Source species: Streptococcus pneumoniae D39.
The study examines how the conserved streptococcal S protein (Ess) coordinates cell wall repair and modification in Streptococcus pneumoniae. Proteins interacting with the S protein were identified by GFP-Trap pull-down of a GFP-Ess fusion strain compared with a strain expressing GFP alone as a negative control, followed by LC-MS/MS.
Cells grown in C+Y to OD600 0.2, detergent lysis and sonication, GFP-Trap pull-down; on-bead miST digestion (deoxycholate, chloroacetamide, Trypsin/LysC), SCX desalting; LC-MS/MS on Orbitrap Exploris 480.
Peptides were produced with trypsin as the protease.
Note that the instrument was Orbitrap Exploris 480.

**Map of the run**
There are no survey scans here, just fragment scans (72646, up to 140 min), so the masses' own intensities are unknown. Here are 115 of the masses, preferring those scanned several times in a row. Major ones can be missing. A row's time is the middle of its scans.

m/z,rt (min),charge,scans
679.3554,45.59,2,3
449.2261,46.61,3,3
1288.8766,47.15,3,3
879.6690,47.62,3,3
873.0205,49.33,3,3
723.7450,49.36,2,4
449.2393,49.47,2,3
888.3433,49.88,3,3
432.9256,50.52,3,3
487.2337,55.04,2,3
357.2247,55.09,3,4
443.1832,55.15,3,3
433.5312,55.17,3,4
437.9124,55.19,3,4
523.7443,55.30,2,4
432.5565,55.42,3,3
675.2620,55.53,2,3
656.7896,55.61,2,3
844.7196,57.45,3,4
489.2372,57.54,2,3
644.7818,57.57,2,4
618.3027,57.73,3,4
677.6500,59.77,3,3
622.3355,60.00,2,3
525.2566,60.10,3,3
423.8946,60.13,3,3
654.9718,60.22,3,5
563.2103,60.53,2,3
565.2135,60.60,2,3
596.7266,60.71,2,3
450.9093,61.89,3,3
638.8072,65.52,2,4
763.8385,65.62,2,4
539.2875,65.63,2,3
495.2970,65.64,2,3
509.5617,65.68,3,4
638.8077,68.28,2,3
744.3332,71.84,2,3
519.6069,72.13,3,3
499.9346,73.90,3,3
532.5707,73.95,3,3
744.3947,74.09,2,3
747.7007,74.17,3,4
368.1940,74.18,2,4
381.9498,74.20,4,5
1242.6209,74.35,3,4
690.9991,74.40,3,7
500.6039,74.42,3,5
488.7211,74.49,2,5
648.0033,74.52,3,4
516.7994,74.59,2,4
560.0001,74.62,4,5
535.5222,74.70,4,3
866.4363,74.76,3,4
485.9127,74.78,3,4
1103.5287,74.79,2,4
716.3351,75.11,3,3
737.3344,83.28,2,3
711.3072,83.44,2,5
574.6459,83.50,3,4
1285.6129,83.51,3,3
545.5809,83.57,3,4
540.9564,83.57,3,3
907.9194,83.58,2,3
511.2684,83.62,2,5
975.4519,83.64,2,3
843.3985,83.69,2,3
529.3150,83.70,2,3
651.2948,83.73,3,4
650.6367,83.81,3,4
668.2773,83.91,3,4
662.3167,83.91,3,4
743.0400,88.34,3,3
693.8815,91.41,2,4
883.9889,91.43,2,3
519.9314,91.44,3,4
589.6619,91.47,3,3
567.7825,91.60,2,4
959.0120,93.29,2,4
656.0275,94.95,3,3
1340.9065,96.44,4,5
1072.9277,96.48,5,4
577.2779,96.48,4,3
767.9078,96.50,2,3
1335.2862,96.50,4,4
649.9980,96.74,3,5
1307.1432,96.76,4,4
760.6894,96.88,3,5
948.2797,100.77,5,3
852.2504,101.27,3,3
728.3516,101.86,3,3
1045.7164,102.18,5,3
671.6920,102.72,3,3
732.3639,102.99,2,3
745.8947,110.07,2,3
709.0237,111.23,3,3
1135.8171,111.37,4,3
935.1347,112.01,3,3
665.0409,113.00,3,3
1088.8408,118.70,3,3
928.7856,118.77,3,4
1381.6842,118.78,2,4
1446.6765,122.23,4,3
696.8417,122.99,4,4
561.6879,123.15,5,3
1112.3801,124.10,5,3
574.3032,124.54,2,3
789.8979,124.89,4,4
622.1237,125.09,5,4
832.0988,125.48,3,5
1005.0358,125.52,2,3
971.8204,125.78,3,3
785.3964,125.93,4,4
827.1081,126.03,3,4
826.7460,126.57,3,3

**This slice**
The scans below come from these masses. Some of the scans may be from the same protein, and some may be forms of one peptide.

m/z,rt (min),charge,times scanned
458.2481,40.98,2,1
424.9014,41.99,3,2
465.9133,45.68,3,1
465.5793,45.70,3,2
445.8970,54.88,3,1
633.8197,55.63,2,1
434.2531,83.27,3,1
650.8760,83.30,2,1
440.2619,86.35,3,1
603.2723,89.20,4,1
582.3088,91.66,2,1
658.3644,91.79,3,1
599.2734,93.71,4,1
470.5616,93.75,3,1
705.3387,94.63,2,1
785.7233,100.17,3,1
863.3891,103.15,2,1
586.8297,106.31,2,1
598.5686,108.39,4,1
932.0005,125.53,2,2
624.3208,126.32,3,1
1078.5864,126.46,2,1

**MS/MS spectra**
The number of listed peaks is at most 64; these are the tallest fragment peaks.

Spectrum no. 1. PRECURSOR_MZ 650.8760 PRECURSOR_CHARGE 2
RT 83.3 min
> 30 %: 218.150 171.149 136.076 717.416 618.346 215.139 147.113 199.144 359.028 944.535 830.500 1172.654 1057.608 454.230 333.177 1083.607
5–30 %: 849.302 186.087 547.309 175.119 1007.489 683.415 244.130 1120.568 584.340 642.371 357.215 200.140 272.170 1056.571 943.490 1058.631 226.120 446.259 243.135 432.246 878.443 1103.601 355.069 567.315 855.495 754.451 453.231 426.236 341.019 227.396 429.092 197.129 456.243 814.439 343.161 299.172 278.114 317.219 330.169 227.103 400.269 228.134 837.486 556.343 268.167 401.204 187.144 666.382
Top hit: KDLNLVATLDAK
Reliability: 99%
Next best: none close
From: UDP-glucose 6-dehydrogenase (cps2K, Q9ZIH8)
Fragment ions: 218.15 (y2) | 717.42 (y7) | 618.35 (y6) | 215.14 (internal-TL) | 147.11 (y1) | 944.54 (y9) | 830.50 (y8) | 1172.65 (y11) | 454.23 (b4-NH3) | 333.18 (y3) | 1083.61 (b10) | 547.31 (y5) | 683.42 (b6) | 244.13 (b2) | 584.34 (b5) | 642.37 (precursor-NH3++) | 357.22 (b3) | 200.14 (y2-H2O) | 226.12 (b2-H2O) | 446.26 (y4) | 567.32 (b5-NH3) | 855.50 (b8) | 754.45 (b7) | 197.13 (internal-TL-H2O) | 456.24 (internal-DLNL) | 343.16 (internal-DLN) | 227.10 (b2-NH3) | 228.13 (internal-LN) | 837.49 (b8-H2O) | 556.34 (a5) | 401.20 (internal-ATLD) | 187.14 (internal-TL-CO) | 666.38 (b6-NH3)
Likely also present: VVITATNMLETM[Oxidation]TEKPR [z=3] - 175.12 (y1) | 199.14 (b2) | 272.17 (y2) | 400.27 (y3) | 878.44 (y7) | 1007.49 (y8) | 1120.57 (y9)

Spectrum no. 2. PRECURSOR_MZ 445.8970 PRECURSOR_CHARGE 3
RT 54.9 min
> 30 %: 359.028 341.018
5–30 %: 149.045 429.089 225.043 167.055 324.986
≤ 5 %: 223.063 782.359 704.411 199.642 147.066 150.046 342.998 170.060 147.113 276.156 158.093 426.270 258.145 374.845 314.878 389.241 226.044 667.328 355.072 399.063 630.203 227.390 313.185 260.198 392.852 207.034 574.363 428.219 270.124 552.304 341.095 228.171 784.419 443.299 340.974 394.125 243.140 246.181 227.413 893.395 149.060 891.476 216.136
Top hit: KSPIQDDYIEK
Reliability: 90%
Next best: none close
From: UDP-glucose 6-dehydrogenase (cps2K, Q9ZIH8)
Fragment ions: 782.36 (y6) | 147.11 (y1) | 276.16 (y2) | 426.27 (b4) | 258.15 (y2-H2O) | 389.24 (y3) | 667.33 (y5) | 313.19 (b3) | 552.30 (y4) | 893.40 (y7-NH3) | 216.14 (b2)

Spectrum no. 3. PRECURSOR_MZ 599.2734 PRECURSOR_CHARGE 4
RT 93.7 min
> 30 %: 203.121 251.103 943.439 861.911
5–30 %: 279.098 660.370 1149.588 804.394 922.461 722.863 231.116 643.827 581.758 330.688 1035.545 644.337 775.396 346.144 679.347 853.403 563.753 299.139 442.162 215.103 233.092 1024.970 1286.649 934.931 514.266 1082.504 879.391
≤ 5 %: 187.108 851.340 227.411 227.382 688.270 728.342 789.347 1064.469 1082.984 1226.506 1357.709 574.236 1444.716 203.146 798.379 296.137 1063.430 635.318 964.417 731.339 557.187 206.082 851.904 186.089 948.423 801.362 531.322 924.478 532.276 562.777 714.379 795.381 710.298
Top hit: MVDYYDYSAHNIFDERVEK
Reliability: 99%
Next best: none close
From: UDP-glucose 6-dehydrogenase (cps2K, Q9ZIH8)
Fragment ions: 203.12 (a2) | 251.10 (internal-YS) | 943.44 (y15++) | 861.91 (y14++) | 279.10 (internal-DY) | 660.37 (y5) | 1149.59 (y9) | 804.39 (y13++) | 922.46 (y7) | 722.86 (y12++) | 231.12 (b2) | 643.83 (y10++) | 330.69 (y5++) | 1035.55 (y8) | 775.40 (y6) | 346.14 (b3) | 679.35 (y11++) | 853.40 (y14-NH3++) | 442.16 (internal-DYY) | 215.10 (internal-VD) | 233.09 (internal-YS-H2O) | 1024.97 (y16++) | 1286.65 (y10) | 934.93 (y15-NH3++) | 514.27 (internal-ERVE) | 187.11 (internal-VD-CO) | 1444.72 (y12) | 296.14 (internal-SAH) | 635.32 (y10-NH3++) | 557.19 (internal-DYYD) | 531.32 (y4) | 795.38 (y13-H2O++)

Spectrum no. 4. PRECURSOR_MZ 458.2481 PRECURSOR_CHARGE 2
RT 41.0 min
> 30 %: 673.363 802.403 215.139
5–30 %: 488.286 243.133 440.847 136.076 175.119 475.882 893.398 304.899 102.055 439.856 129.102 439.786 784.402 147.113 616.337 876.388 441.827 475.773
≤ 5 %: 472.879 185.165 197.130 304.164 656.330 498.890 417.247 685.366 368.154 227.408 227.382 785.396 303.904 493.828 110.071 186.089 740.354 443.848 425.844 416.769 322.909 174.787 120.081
Top hit: LEGQALER
Reliability: 99%
Next best: none close
From: Phospho-2-dehydro-3-deoxyheptonate aldolase (SPD_1511, A0A0H2ZQ82)
Fragment ions: 673.36 (y6) | 802.40 (y7) | 215.14 (a2) | 488.29 (y4) | 243.13 (b2) | 175.12 (y1) | 102.06 (E immonium) | 784.40 (y7-H2O) | 616.34 (y5) | 304.16 (y2) | 656.33 (y6-NH3) | 417.25 (y3) | 186.09 (internal-GQ)

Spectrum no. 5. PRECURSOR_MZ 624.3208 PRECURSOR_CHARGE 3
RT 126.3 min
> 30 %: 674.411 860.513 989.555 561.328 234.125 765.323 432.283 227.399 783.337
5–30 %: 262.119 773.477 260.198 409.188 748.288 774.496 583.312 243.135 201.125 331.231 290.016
Top hit: NFFDTSAVESVIETALK
Reliability: 99%
Next best: none close
From: UDP-glucose 6-dehydrogenase (cps2K, Q9ZIH8)
Fragment ions: 674.41 (y6) | 860.51 (y8) | 989.56 (y9) | 561.33 (y5) | 234.13 (a2) | 765.32 (b7-H2O) | 432.28 (y4) | 783.34 (b7) | 262.12 (b2) | 773.48 (y7) | 260.20 (y2) | 409.19 (b3) | 243.14 (internal-IE) | 331.23 (y3)

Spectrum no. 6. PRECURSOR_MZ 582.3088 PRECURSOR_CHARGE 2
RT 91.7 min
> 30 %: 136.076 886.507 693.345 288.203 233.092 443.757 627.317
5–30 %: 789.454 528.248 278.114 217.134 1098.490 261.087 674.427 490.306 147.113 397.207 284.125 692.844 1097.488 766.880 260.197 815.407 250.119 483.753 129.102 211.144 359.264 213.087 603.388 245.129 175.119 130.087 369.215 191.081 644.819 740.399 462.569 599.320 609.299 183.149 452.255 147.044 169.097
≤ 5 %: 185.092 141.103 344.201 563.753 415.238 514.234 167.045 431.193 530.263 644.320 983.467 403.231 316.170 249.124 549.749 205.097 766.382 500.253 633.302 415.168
Top hit: YNPDAIMVIK
Reliability: 99%
Next best: none close
From: UDP-glucose 6-dehydrogenase (cps2K, Q9ZIH8)
Fragment ions: 136.08 (Y immonium) | 886.51 (y8) | 443.76 (y8++) | 627.32 (internal-PDAIMV) | 789.45 (y7) | 528.25 (internal-PDAIM) | 278.11 (b2) | 261.09 (b2-NH3) | 674.43 (y6) | 490.31 (y4) | 147.11 (y1) | 397.21 (internal-PDAI) | 284.13 (internal-PDA) | 260.20 (y2) | 250.12 (a2) | 129.10 (y1-H2O) | 359.26 (y3) | 213.09 (internal-PD) | 603.39 (y5) | 130.09 (y1-NH3) | 185.09 (internal-PD-CO) | 344.20 (internal-IMV) | 415.24 (internal-AIMV) | 431.19 (internal-DAIM) | 316.17 (internal-AIM)

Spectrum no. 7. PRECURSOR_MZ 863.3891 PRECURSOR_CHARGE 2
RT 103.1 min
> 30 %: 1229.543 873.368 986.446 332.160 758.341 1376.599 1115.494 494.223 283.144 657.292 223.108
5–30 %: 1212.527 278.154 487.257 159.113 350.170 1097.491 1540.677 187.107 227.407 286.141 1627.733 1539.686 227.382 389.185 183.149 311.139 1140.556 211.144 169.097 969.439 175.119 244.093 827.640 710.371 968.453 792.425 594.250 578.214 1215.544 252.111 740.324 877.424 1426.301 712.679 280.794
Top hit: VSYFNELDTYSEMK
Reliability: 99%
Next best: none close
From: UDP-glucose 6-dehydrogenase (cps2K, Q9ZIH8)
Fragment ions: 1229.54 (y10) | 873.37 (y7) | 986.45 (y8) | 332.16 (b3-H2O) | 758.34 (y6) | 1376.60 (y11) | 1115.49 (y9) | 494.22 (y4) | 283.14 (internal-YF-CO) | 657.29 (y5) | 1212.53 (y10-NH3) | 278.15 (y2) | 159.11 (a2) | 350.17 (b3) | 1097.49 (y9-H2O) | 1540.68 (y12 isotope) | 187.11 (b2) | 1539.69 (y12) | 389.19 (y3-H2O) | 311.14 (internal-YF) | 169.10 (b2-H2O) | 969.44 (y8-NH3) | 244.09 (internal-NE) | 968.45 (b8) | 594.25 (b5-NH3) | 1215.54 (b10-NH3) | 740.32 (b6)

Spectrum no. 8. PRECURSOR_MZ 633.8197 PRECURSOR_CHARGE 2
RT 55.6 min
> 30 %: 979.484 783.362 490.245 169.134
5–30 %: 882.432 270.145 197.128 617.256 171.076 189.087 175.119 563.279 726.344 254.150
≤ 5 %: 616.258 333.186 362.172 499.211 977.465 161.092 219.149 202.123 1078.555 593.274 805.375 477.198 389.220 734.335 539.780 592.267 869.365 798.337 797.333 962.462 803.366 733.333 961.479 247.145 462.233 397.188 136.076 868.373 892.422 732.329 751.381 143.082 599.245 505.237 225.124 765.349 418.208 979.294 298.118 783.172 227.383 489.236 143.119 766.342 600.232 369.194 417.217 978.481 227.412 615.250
Top hit: STVPVGYTESAR
Reliability: 99%
Next best: none close
From: UDP-glucose 6-dehydrogenase (cps2K, Q9ZIH8)
Fragment ions: 979.48 (y9) | 783.36 (y7) | 490.25 (y9++) | 169.13 (internal-VP-CO) | 882.43 (y8) | 270.15 (b3-H2O) | 197.13 (internal-VP) | 171.08 (b2-H2O) | 189.09 (b2) | 175.12 (y1) | 563.28 (y5) | 726.34 (y6) | 254.15 (internal-PVG) | 333.19 (y3) | 161.09 (a2) | 1078.56 (y10) | 539.78 (y10++) | 962.46 (y9-NH3) | 961.48 (y9-H2O) | 462.23 (y4) | 136.08 (Y immonium) | 765.35 (y7-H2O) | 766.34 (y7-NH3)

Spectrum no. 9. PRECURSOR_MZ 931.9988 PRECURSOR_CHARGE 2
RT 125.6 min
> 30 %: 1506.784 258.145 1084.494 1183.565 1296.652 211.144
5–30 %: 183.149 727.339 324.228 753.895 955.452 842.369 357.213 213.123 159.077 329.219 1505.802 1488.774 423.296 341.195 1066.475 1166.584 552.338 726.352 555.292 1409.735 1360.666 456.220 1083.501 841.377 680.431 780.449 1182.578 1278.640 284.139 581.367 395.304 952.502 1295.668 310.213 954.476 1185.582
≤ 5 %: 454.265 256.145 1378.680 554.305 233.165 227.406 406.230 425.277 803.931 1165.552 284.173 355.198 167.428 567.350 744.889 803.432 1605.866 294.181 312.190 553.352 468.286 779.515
Top hit: KDIPILTMGFTEAEAVK
Reliability: 90%
Next best: none close
From: a variant or close relative of UDP-glucose 6-dehydrogenase (cps2K, Q9ZIH8)
Fragment ions: 1506.78 (y14) | 1183.57 (y11) | 1296.65 (y12) | 324.23 (internal-IPI) | 753.90 (y14++) | 357.21 (b3) | 329.22 (a3) | 1488.77 (y14-H2O) | 1409.74 (y13) | 680.43 (b6) | 1278.64 (y12-H2O) | 454.27 (b4) | 425.28 (internal-PILT) | 1165.55 (y11-H2O) | 567.35 (b5) | 744.89 (y14-H2O++)

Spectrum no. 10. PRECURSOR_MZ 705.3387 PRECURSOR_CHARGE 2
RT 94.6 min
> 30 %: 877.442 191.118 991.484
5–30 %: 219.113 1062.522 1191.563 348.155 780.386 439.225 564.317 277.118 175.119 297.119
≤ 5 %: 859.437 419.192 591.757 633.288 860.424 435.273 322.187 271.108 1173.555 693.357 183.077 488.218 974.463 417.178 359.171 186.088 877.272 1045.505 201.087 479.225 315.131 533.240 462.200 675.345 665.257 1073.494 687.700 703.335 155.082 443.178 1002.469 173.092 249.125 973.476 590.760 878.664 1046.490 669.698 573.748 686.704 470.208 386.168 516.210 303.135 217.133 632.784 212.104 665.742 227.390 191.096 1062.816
Top hit: AFEANPSEELFR
Reliability: 99%
Next best: none close
From: Small ribosomal subunit protein bS20 (rpsT, Q04L74)
Fragment ions: 877.44 (y7) | 191.12 (a2) | 991.48 (y8) | 219.11 (b2) | 1062.52 (y9) | 1191.56 (y10) | 348.16 (b3) | 780.39 (y6) | 439.23 (y7++) | 564.32 (y4) | 277.12 (internal-FE) | 175.12 (y1) | 297.12 (internal-EAN-H2O) | 859.44 (y7-H2O) | 419.19 (b4) | 435.27 (y3) | 322.19 (y2) | 1173.56 (y10-H2O) | 693.36 (y5) | 183.08 (internal-EA-H2O) | 974.46 (y8-NH3) | 186.09 (internal-AN) | 1045.51 (y9-NH3) | 201.09 (internal-EA) | 315.13 (internal-EAN) | 533.24 (b5) | 462.20 (internal-FEAN) | 675.35 (y5-H2O) | 703.34 (internal-PSEELF) | 443.18 (internal-PSEE) | 173.09 (internal-EA-CO) | 249.13 (internal-FE-CO) | 973.48 (y8-H2O) | 516.21 (b5-NH3) | 212.10 (internal-NP)

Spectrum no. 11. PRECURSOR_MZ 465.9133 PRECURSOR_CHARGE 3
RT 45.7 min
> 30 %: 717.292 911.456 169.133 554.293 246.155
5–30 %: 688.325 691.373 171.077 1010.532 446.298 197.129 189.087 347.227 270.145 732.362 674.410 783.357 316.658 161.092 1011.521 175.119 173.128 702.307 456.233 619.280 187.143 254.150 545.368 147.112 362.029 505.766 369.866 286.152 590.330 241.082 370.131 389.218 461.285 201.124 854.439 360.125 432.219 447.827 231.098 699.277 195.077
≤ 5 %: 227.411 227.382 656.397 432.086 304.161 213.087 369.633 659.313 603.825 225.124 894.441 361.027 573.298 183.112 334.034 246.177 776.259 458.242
Top hit: STVPVGYTESARK at M+1
Reliability: 99%
Next best: none close
From: UDP-glucose 6-dehydrogenase (cps2K, Q9ZIH8)
Fragment ions: 911.46 (y8) | 554.29 (y10++) | 691.37 (y6) | 171.08 (b2-H2O) | 1010.53 (y9) | 189.09 (b2) | 270.15 (b3-H2O) | 161.09 (a2) | 456.23 (y8++) | 254.15 (internal-PVG) | 147.11 (y1) | 505.77 (y9++) | 369.87 (y10+++) | 590.33 (y5) | 461.29 (y4) | 854.44 (y7) | 603.83 (y11++) | 894.44 (y8-NH3) | 573.30 (y5-NH3)

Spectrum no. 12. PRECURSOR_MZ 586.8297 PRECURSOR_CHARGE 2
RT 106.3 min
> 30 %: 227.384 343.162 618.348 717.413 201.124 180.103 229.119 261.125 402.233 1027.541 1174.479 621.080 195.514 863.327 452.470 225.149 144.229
Compared with scan 1, the neutral mass is about 128.09 Da lighter. The peaks in common include scan 1's y6 and y7. Moved by the same mass: scan 1's b3 to 229.12 (b2 here).
Top hit: DLNLVATLDAK
Reliability: 90%
Next best: none close
From: UDP-glucose 6-dehydrogenase (cps2K, Q9ZIH8)
Fragment ions: 343.16 (b3) | 618.35 (y6) | 717.41 (y7) | 201.12 (a2) | 229.12 (b2)

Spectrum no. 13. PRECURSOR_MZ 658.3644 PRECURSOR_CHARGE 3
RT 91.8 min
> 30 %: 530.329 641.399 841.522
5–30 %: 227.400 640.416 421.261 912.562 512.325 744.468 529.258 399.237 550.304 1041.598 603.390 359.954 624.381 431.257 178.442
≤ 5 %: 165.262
Top hit: GLIHQPNATEAPSLINGIK
Reliability: 90%
Next best: none close
From: Phospho-2-dehydro-3-deoxyheptonate aldolase (SPD_1511, A0A0H2ZQ82)
Fragment ions: 841.52 (y8) | 640.42 (y6-NH3) | 421.26 (b4) | 912.56 (y9) | 744.47 (y7) | 1041.60 (y10) | 431.26 (y4)

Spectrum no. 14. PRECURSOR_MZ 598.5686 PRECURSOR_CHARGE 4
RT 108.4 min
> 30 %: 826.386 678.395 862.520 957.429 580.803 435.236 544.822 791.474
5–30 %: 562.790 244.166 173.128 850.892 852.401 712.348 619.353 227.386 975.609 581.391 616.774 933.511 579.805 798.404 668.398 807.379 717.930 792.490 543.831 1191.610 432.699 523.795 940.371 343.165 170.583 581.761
Top hit: LAHGFADNMVTSTALALPSHIPK
Reliability: 90%
Next best: none close
From: Phosphopantothenoylcysteine decarboxylase (coaC, A0A0H2ZNH6)
Fragment ions: 826.39 (b8) | 678.40 (y6) | 862.52 (y8) | 957.43 (b9) | 435.24 (internal-LPSH) | 791.47 (y7) | 244.17 (y2) | 712.35 (b7) | 975.61 (y9) | 933.51 (y18++) | 668.40 (y13++) | 717.93 (y14++)

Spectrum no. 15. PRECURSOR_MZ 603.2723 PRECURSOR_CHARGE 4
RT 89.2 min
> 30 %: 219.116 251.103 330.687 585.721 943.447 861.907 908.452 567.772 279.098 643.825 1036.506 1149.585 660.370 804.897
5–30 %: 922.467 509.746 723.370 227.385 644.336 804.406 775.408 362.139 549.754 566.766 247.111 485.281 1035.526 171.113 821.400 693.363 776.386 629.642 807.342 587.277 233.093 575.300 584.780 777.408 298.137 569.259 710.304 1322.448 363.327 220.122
Compared with scan 3, this peptide measures about 16.00 Da heavier. Recurring here: that scan's y5++, y6, y7, y9, y10++, y13++, y14++ and y15++. Moved by the same mass: scan 3's b2 to 247.11, b3 to 362.14.
Top hit: M[Oxidation]VDYYDYSAHNIFDERVEK
Reliability: 98%
Next best: none close
From: UDP-glucose 6-dehydrogenase (cps2K, Q9ZIH8)
Fragment ions: 219.12 (a2) | 330.69 (y5++) | 943.45 (y15++) | 861.91 (y14++) | 643.83 (y10++) | 1149.59 (y9) | 660.37 (y5) | 922.47 (y7) | 804.41 (y13++) | 775.41 (y6) | 362.14 (b3) | 247.11 (b2) | 587.28 (precursor-CH4SO++++) | 575.30 (y9++)

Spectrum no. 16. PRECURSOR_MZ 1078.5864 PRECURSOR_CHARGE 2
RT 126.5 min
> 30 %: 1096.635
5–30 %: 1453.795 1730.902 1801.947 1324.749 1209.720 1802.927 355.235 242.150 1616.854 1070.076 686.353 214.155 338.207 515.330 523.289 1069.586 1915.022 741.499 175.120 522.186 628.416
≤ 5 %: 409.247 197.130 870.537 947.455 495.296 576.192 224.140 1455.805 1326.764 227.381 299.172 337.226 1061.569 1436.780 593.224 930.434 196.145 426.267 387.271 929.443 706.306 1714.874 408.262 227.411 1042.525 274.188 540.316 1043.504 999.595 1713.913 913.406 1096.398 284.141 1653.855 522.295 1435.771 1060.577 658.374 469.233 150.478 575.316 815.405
Top hit: QLLANYEDIPEELIGAIVR
Reliability: 99%
Next best: none close
From: UDP-glucose 6-dehydrogenase (cps2K, Q9ZIH8)
Fragment ions: 1096.64 (y10) | 1453.80 (y13) | 1730.90 (y15) | 1801.95 (y16) | 1324.75 (y12) | 1209.72 (y11) | 355.24 (b3) | 242.15 (b2) | 1616.85 (y14) | 1070.08 (precursor-NH3++) | 686.35 (b6-NH3) | 214.16 (a2) | 338.21 (b3-NH3) | 515.33 (y5) | 523.29 (b5-NH3) | 1069.59 (precursor-H2O++) | 1915.02 (y17) | 741.50 (y7) | 175.12 (y1) | 522.19 (internal-NYED) | 628.42 (y6) | 409.25 (b4-NH3) | 870.54 (y8) | 947.46 (b8) | 224.14 (b2-H2O) | 299.17 (internal-LAN) | 337.23 (b3-H2O) | 1436.78 (y13-NH3) | 426.27 (b4) | 387.27 (y3) | 929.44 (b8-H2O) | 408.26 (b4-H2O) | 1042.53 (b9-H2O) | 274.19 (y2) | 540.32 (b5) | 1043.50 (b9-NH3) | 999.60 (y9) | 1435.77 (y13-H2O) | 469.23 (internal-IPEE) | 815.41 (b7-NH3)

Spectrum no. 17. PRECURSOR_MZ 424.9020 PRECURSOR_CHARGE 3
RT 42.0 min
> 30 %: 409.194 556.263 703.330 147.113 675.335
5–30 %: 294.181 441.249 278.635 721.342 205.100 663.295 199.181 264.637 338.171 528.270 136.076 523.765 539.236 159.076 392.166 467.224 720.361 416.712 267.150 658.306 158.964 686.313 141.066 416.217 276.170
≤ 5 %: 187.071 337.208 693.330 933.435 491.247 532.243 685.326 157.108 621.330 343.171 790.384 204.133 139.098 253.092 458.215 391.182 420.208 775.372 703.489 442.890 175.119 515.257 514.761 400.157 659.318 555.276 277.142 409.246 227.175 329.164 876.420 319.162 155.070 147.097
Top hit: IILGTDKNNER
Reliability: 90%
Next best: none close
From: UDP-glucose 6-dehydrogenase (cps2K, Q9ZIH8)
Fragment ions: 199.18 (a2) | 523.77 (y9++) | 467.22 (y8++) | 933.44 (y8) | 532.24 (y4) | 157.11 (y1-H2O) | 458.22 (y8-H2O++) | 775.37 (y6) | 175.12 (y1) | 515.26 (y9-NH3++) | 514.76 (y9-H2O++) | 227.18 (b2) | 876.42 (y7)

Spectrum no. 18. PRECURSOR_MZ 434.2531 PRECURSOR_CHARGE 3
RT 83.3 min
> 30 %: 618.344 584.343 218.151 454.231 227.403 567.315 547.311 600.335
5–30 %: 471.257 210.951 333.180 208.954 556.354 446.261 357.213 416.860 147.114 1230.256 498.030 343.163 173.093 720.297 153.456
Same neutral mass as scan 1, in a different charge state and at about the same time. Shared peaks include scan 1's b3, b5, y1, y2, y3, y4, y5 and y6.
Top hit: KDLNLVATLDAK
Reliability: 99%
Next best: none close
From: UDP-glucose 6-dehydrogenase (cps2K, Q9ZIH8)
Fragment ions: 618.34 (y6) | 584.34 (b5) | 218.15 (y2) | 454.23 (b4-NH3) | 567.32 (b5-NH3) | 547.31 (y5) | 600.34 (y6-H2O) | 471.26 (b4) | 333.18 (y3) | 446.26 (y4) | 357.21 (b3) | 147.11 (y1) | 343.16 (internal-DLN) | 173.09 (internal-AT)

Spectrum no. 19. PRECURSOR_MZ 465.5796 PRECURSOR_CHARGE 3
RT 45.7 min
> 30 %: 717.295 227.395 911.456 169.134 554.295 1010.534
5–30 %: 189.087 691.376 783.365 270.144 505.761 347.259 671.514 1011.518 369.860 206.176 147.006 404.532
Against scan 8, this peptide measures about 128.09 Da heavier. Recurring here: scan 8's b2. Shifted by that mass, divided by the ion's charge: that scan's y5 to 691.38 (y6 here), y7 to 911.46 (y8 here), y8 to 1010.53 (y9 here), y9++ to 554.30 (y10++ here).
Top hit: STVPVGYTESARK
Reliability: 90%
Next best: none close
From: UDP-glucose 6-dehydrogenase (cps2K, Q9ZIH8)
Fragment ions: 911.46 (y8) | 554.30 (y10++) | 1010.53 (y9) | 189.09 (b2) | 691.38 (y6) | 270.14 (b3-H2O) | 505.76 (y9++)

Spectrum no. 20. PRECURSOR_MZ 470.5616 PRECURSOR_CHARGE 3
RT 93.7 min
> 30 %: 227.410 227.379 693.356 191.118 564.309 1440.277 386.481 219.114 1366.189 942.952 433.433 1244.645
Same neutral mass as scan 10, at another charge. Recurring here: that scan's b2, y4 and y5.
Top hit: AFEANPSEELFR
Reliability: 90%
Next best: none close
From: Small ribosomal subunit protein bS20 (rpsT, Q04L74)
Fragment ions: 693.36 (y5) | 191.12 (a2) | 564.31 (y4) | 219.11 (b2)

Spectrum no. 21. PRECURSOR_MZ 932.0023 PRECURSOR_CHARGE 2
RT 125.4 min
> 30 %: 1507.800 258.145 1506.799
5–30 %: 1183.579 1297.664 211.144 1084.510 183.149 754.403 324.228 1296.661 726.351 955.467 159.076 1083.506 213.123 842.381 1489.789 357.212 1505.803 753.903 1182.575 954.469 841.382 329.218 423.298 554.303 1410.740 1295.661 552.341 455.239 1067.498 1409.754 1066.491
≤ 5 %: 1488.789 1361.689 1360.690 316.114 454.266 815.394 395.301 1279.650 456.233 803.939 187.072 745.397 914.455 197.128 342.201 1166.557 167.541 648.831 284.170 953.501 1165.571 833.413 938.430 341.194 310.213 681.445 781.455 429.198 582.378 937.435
The same precursor as scan 9 and at about the same time. Recurring here: scan 9's b3, b4, y11, y12, y13, y14 and y14++.
Top hit: KDIPILTMGFTEAEAVK
Reliability: 90%
Next best: none close
From: a variant or close relative of UDP-glucose 6-dehydrogenase (cps2K, Q9ZIH8)
Fragment ions: 1506.80 (y14) | 1183.58 (y11) | 1297.66 (y12 isotope) | 324.23 (internal-IPI) | 1296.66 (y12) | 1489.79 (y14-NH3) | 357.21 (b3) | 753.90 (y14++) | 329.22 (a3) | 1409.75 (y13) | 1488.79 (y14-H2O) | 454.27 (b4) | 1279.65 (y12-NH3) | 745.40 (y14-NH3++) | 1166.56 (y11-NH3) | 648.83 (y12++) | 1165.57 (y11-H2O)

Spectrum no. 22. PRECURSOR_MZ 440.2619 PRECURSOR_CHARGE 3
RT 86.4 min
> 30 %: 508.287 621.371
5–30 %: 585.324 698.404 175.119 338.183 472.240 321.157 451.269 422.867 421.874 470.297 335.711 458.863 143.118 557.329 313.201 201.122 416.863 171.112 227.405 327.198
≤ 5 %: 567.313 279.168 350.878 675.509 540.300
Top hit: VEKDIIIGIYR
Reliability: 99%
Next best: none close
From: UDP-glucose 6-dehydrogenase (cps2K, Q9ZIH8)
Fragment ions: 508.29 (y4) | 621.37 (y5) | 585.32 (b5) | 698.40 (b6) | 175.12 (y1) | 338.18 (y2) | 472.24 (b4) | 321.16 (y2-NH3) | 451.27 (y3) | 470.30 (internal-KDII) | 143.12 (internal-IG-CO) | 557.33 (a5) | 201.12 (a2) | 171.11 (internal-IG) | 567.31 (b5-H2O)

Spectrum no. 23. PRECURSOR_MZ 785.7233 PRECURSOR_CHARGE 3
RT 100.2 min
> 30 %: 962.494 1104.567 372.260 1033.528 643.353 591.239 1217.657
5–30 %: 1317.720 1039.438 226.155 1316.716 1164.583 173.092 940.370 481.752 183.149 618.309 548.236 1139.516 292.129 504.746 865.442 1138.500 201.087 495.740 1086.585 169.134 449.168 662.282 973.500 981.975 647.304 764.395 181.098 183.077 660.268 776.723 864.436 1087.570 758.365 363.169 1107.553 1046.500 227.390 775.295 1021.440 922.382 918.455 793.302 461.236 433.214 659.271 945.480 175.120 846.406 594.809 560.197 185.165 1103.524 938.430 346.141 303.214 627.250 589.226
Top hit: EAYQDADFVVIAAPTNYDPKK
Reliability: 99%
Next best: none close
From: UDP-glucose 6-dehydrogenase (cps2K, Q9ZIH8)
Fragment ions: 962.49 (y8) | 1104.57 (y10) | 372.26 (y3) | 1033.53 (y9) | 591.24 (internal-PTNYD) | 1217.66 (y11) | 1317.72 (y12 isotope) | 1039.44 (b9) | 226.16 (internal-PK) | 1316.72 (y12) | 173.09 (a2) | 940.37 (b8) | 481.75 (y8++) | 292.13 (internal-YQ) | 865.44 (y7) | 1138.50 (b10) | 201.09 (b2) | 449.17 (internal-DADF) | 764.40 (y6) | 183.08 (b2-H2O) | 660.27 (b6-H2O) | 363.17 (internal-AYQ) | 775.30 (b7-H2O) | 793.30 (b7) | 461.24 (internal-DFVV) | 346.14 (b3-H2O) | 589.23 (b5-H2O)

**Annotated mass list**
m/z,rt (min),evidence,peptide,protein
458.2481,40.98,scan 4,LEGQALER,Phospho-2-dehydro-3-deoxyheptonate aldolase (A0A0H2ZQ82)
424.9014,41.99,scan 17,IILGTDKNNER,cps2K
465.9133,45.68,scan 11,STVPVGYTESARK at M+1,cps2K
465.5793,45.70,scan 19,STVPVGYTESARK,cps2K
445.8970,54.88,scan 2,KSPIQDDYIEK,cps2K
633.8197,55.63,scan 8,STVPVGYTESAR,cps2K
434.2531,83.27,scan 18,KDLNLVATLDAK,cps2K
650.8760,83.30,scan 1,KDLNLVATLDAK,cps2K
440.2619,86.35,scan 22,VEKDIIIGIYR,cps2K
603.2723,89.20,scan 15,M[Oxidation]VDYYDYSAHNIFDERVEK,cps2K
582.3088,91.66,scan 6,YNPDAIMVIK,cps2K
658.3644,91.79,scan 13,GLIHQPNATEAPSLINGIK,Phospho-2-dehydro-3-deoxyheptonate aldolase (A0A0H2ZQ82)
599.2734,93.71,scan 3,MVDYYDYSAHNIFDERVEK,cps2K
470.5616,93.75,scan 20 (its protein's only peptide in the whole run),AFEANPSEELFR,rpsT (rests on one peptide)
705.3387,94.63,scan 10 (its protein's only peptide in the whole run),AFEANPSEELFR,rpsT (rests on one peptide)
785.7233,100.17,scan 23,EAYQDADFVVIAAPTNYDPKK,cps2K
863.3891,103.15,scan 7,VSYFNELDTYSEMK,cps2K
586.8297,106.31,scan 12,DLNLVATLDAK,cps2K
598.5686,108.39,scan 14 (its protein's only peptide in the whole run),LAHGFADNMVTSTALALPSHIPK,coaC (rests on one peptide)
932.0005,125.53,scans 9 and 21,KDIPILTMGFTEAEAVK,a variant or close relative of cps2K
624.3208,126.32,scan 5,NFFDTSAVESVIETALK,cps2K
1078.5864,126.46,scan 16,QLLANYEDIPEELIGAIVR,cps2K

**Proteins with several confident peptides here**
- Scans 1, 2, 3, 5, 6, 7, 8, 9, 11, 12, 15, 16, 17, 18, 19, 21, 22 and 23: 14 peptides of UDP-glucose 6-dehydrogenase (cps2K, Q9ZIH8) or of its close relatives.
- Scans 4 and 13: 2 peptides of Phospho-2-dehydro-3-deoxyheptonate aldolase (SPD_1511, A0A0H2ZQ82). These scans cover residues 21-28 and 100-118 of its 343 residues.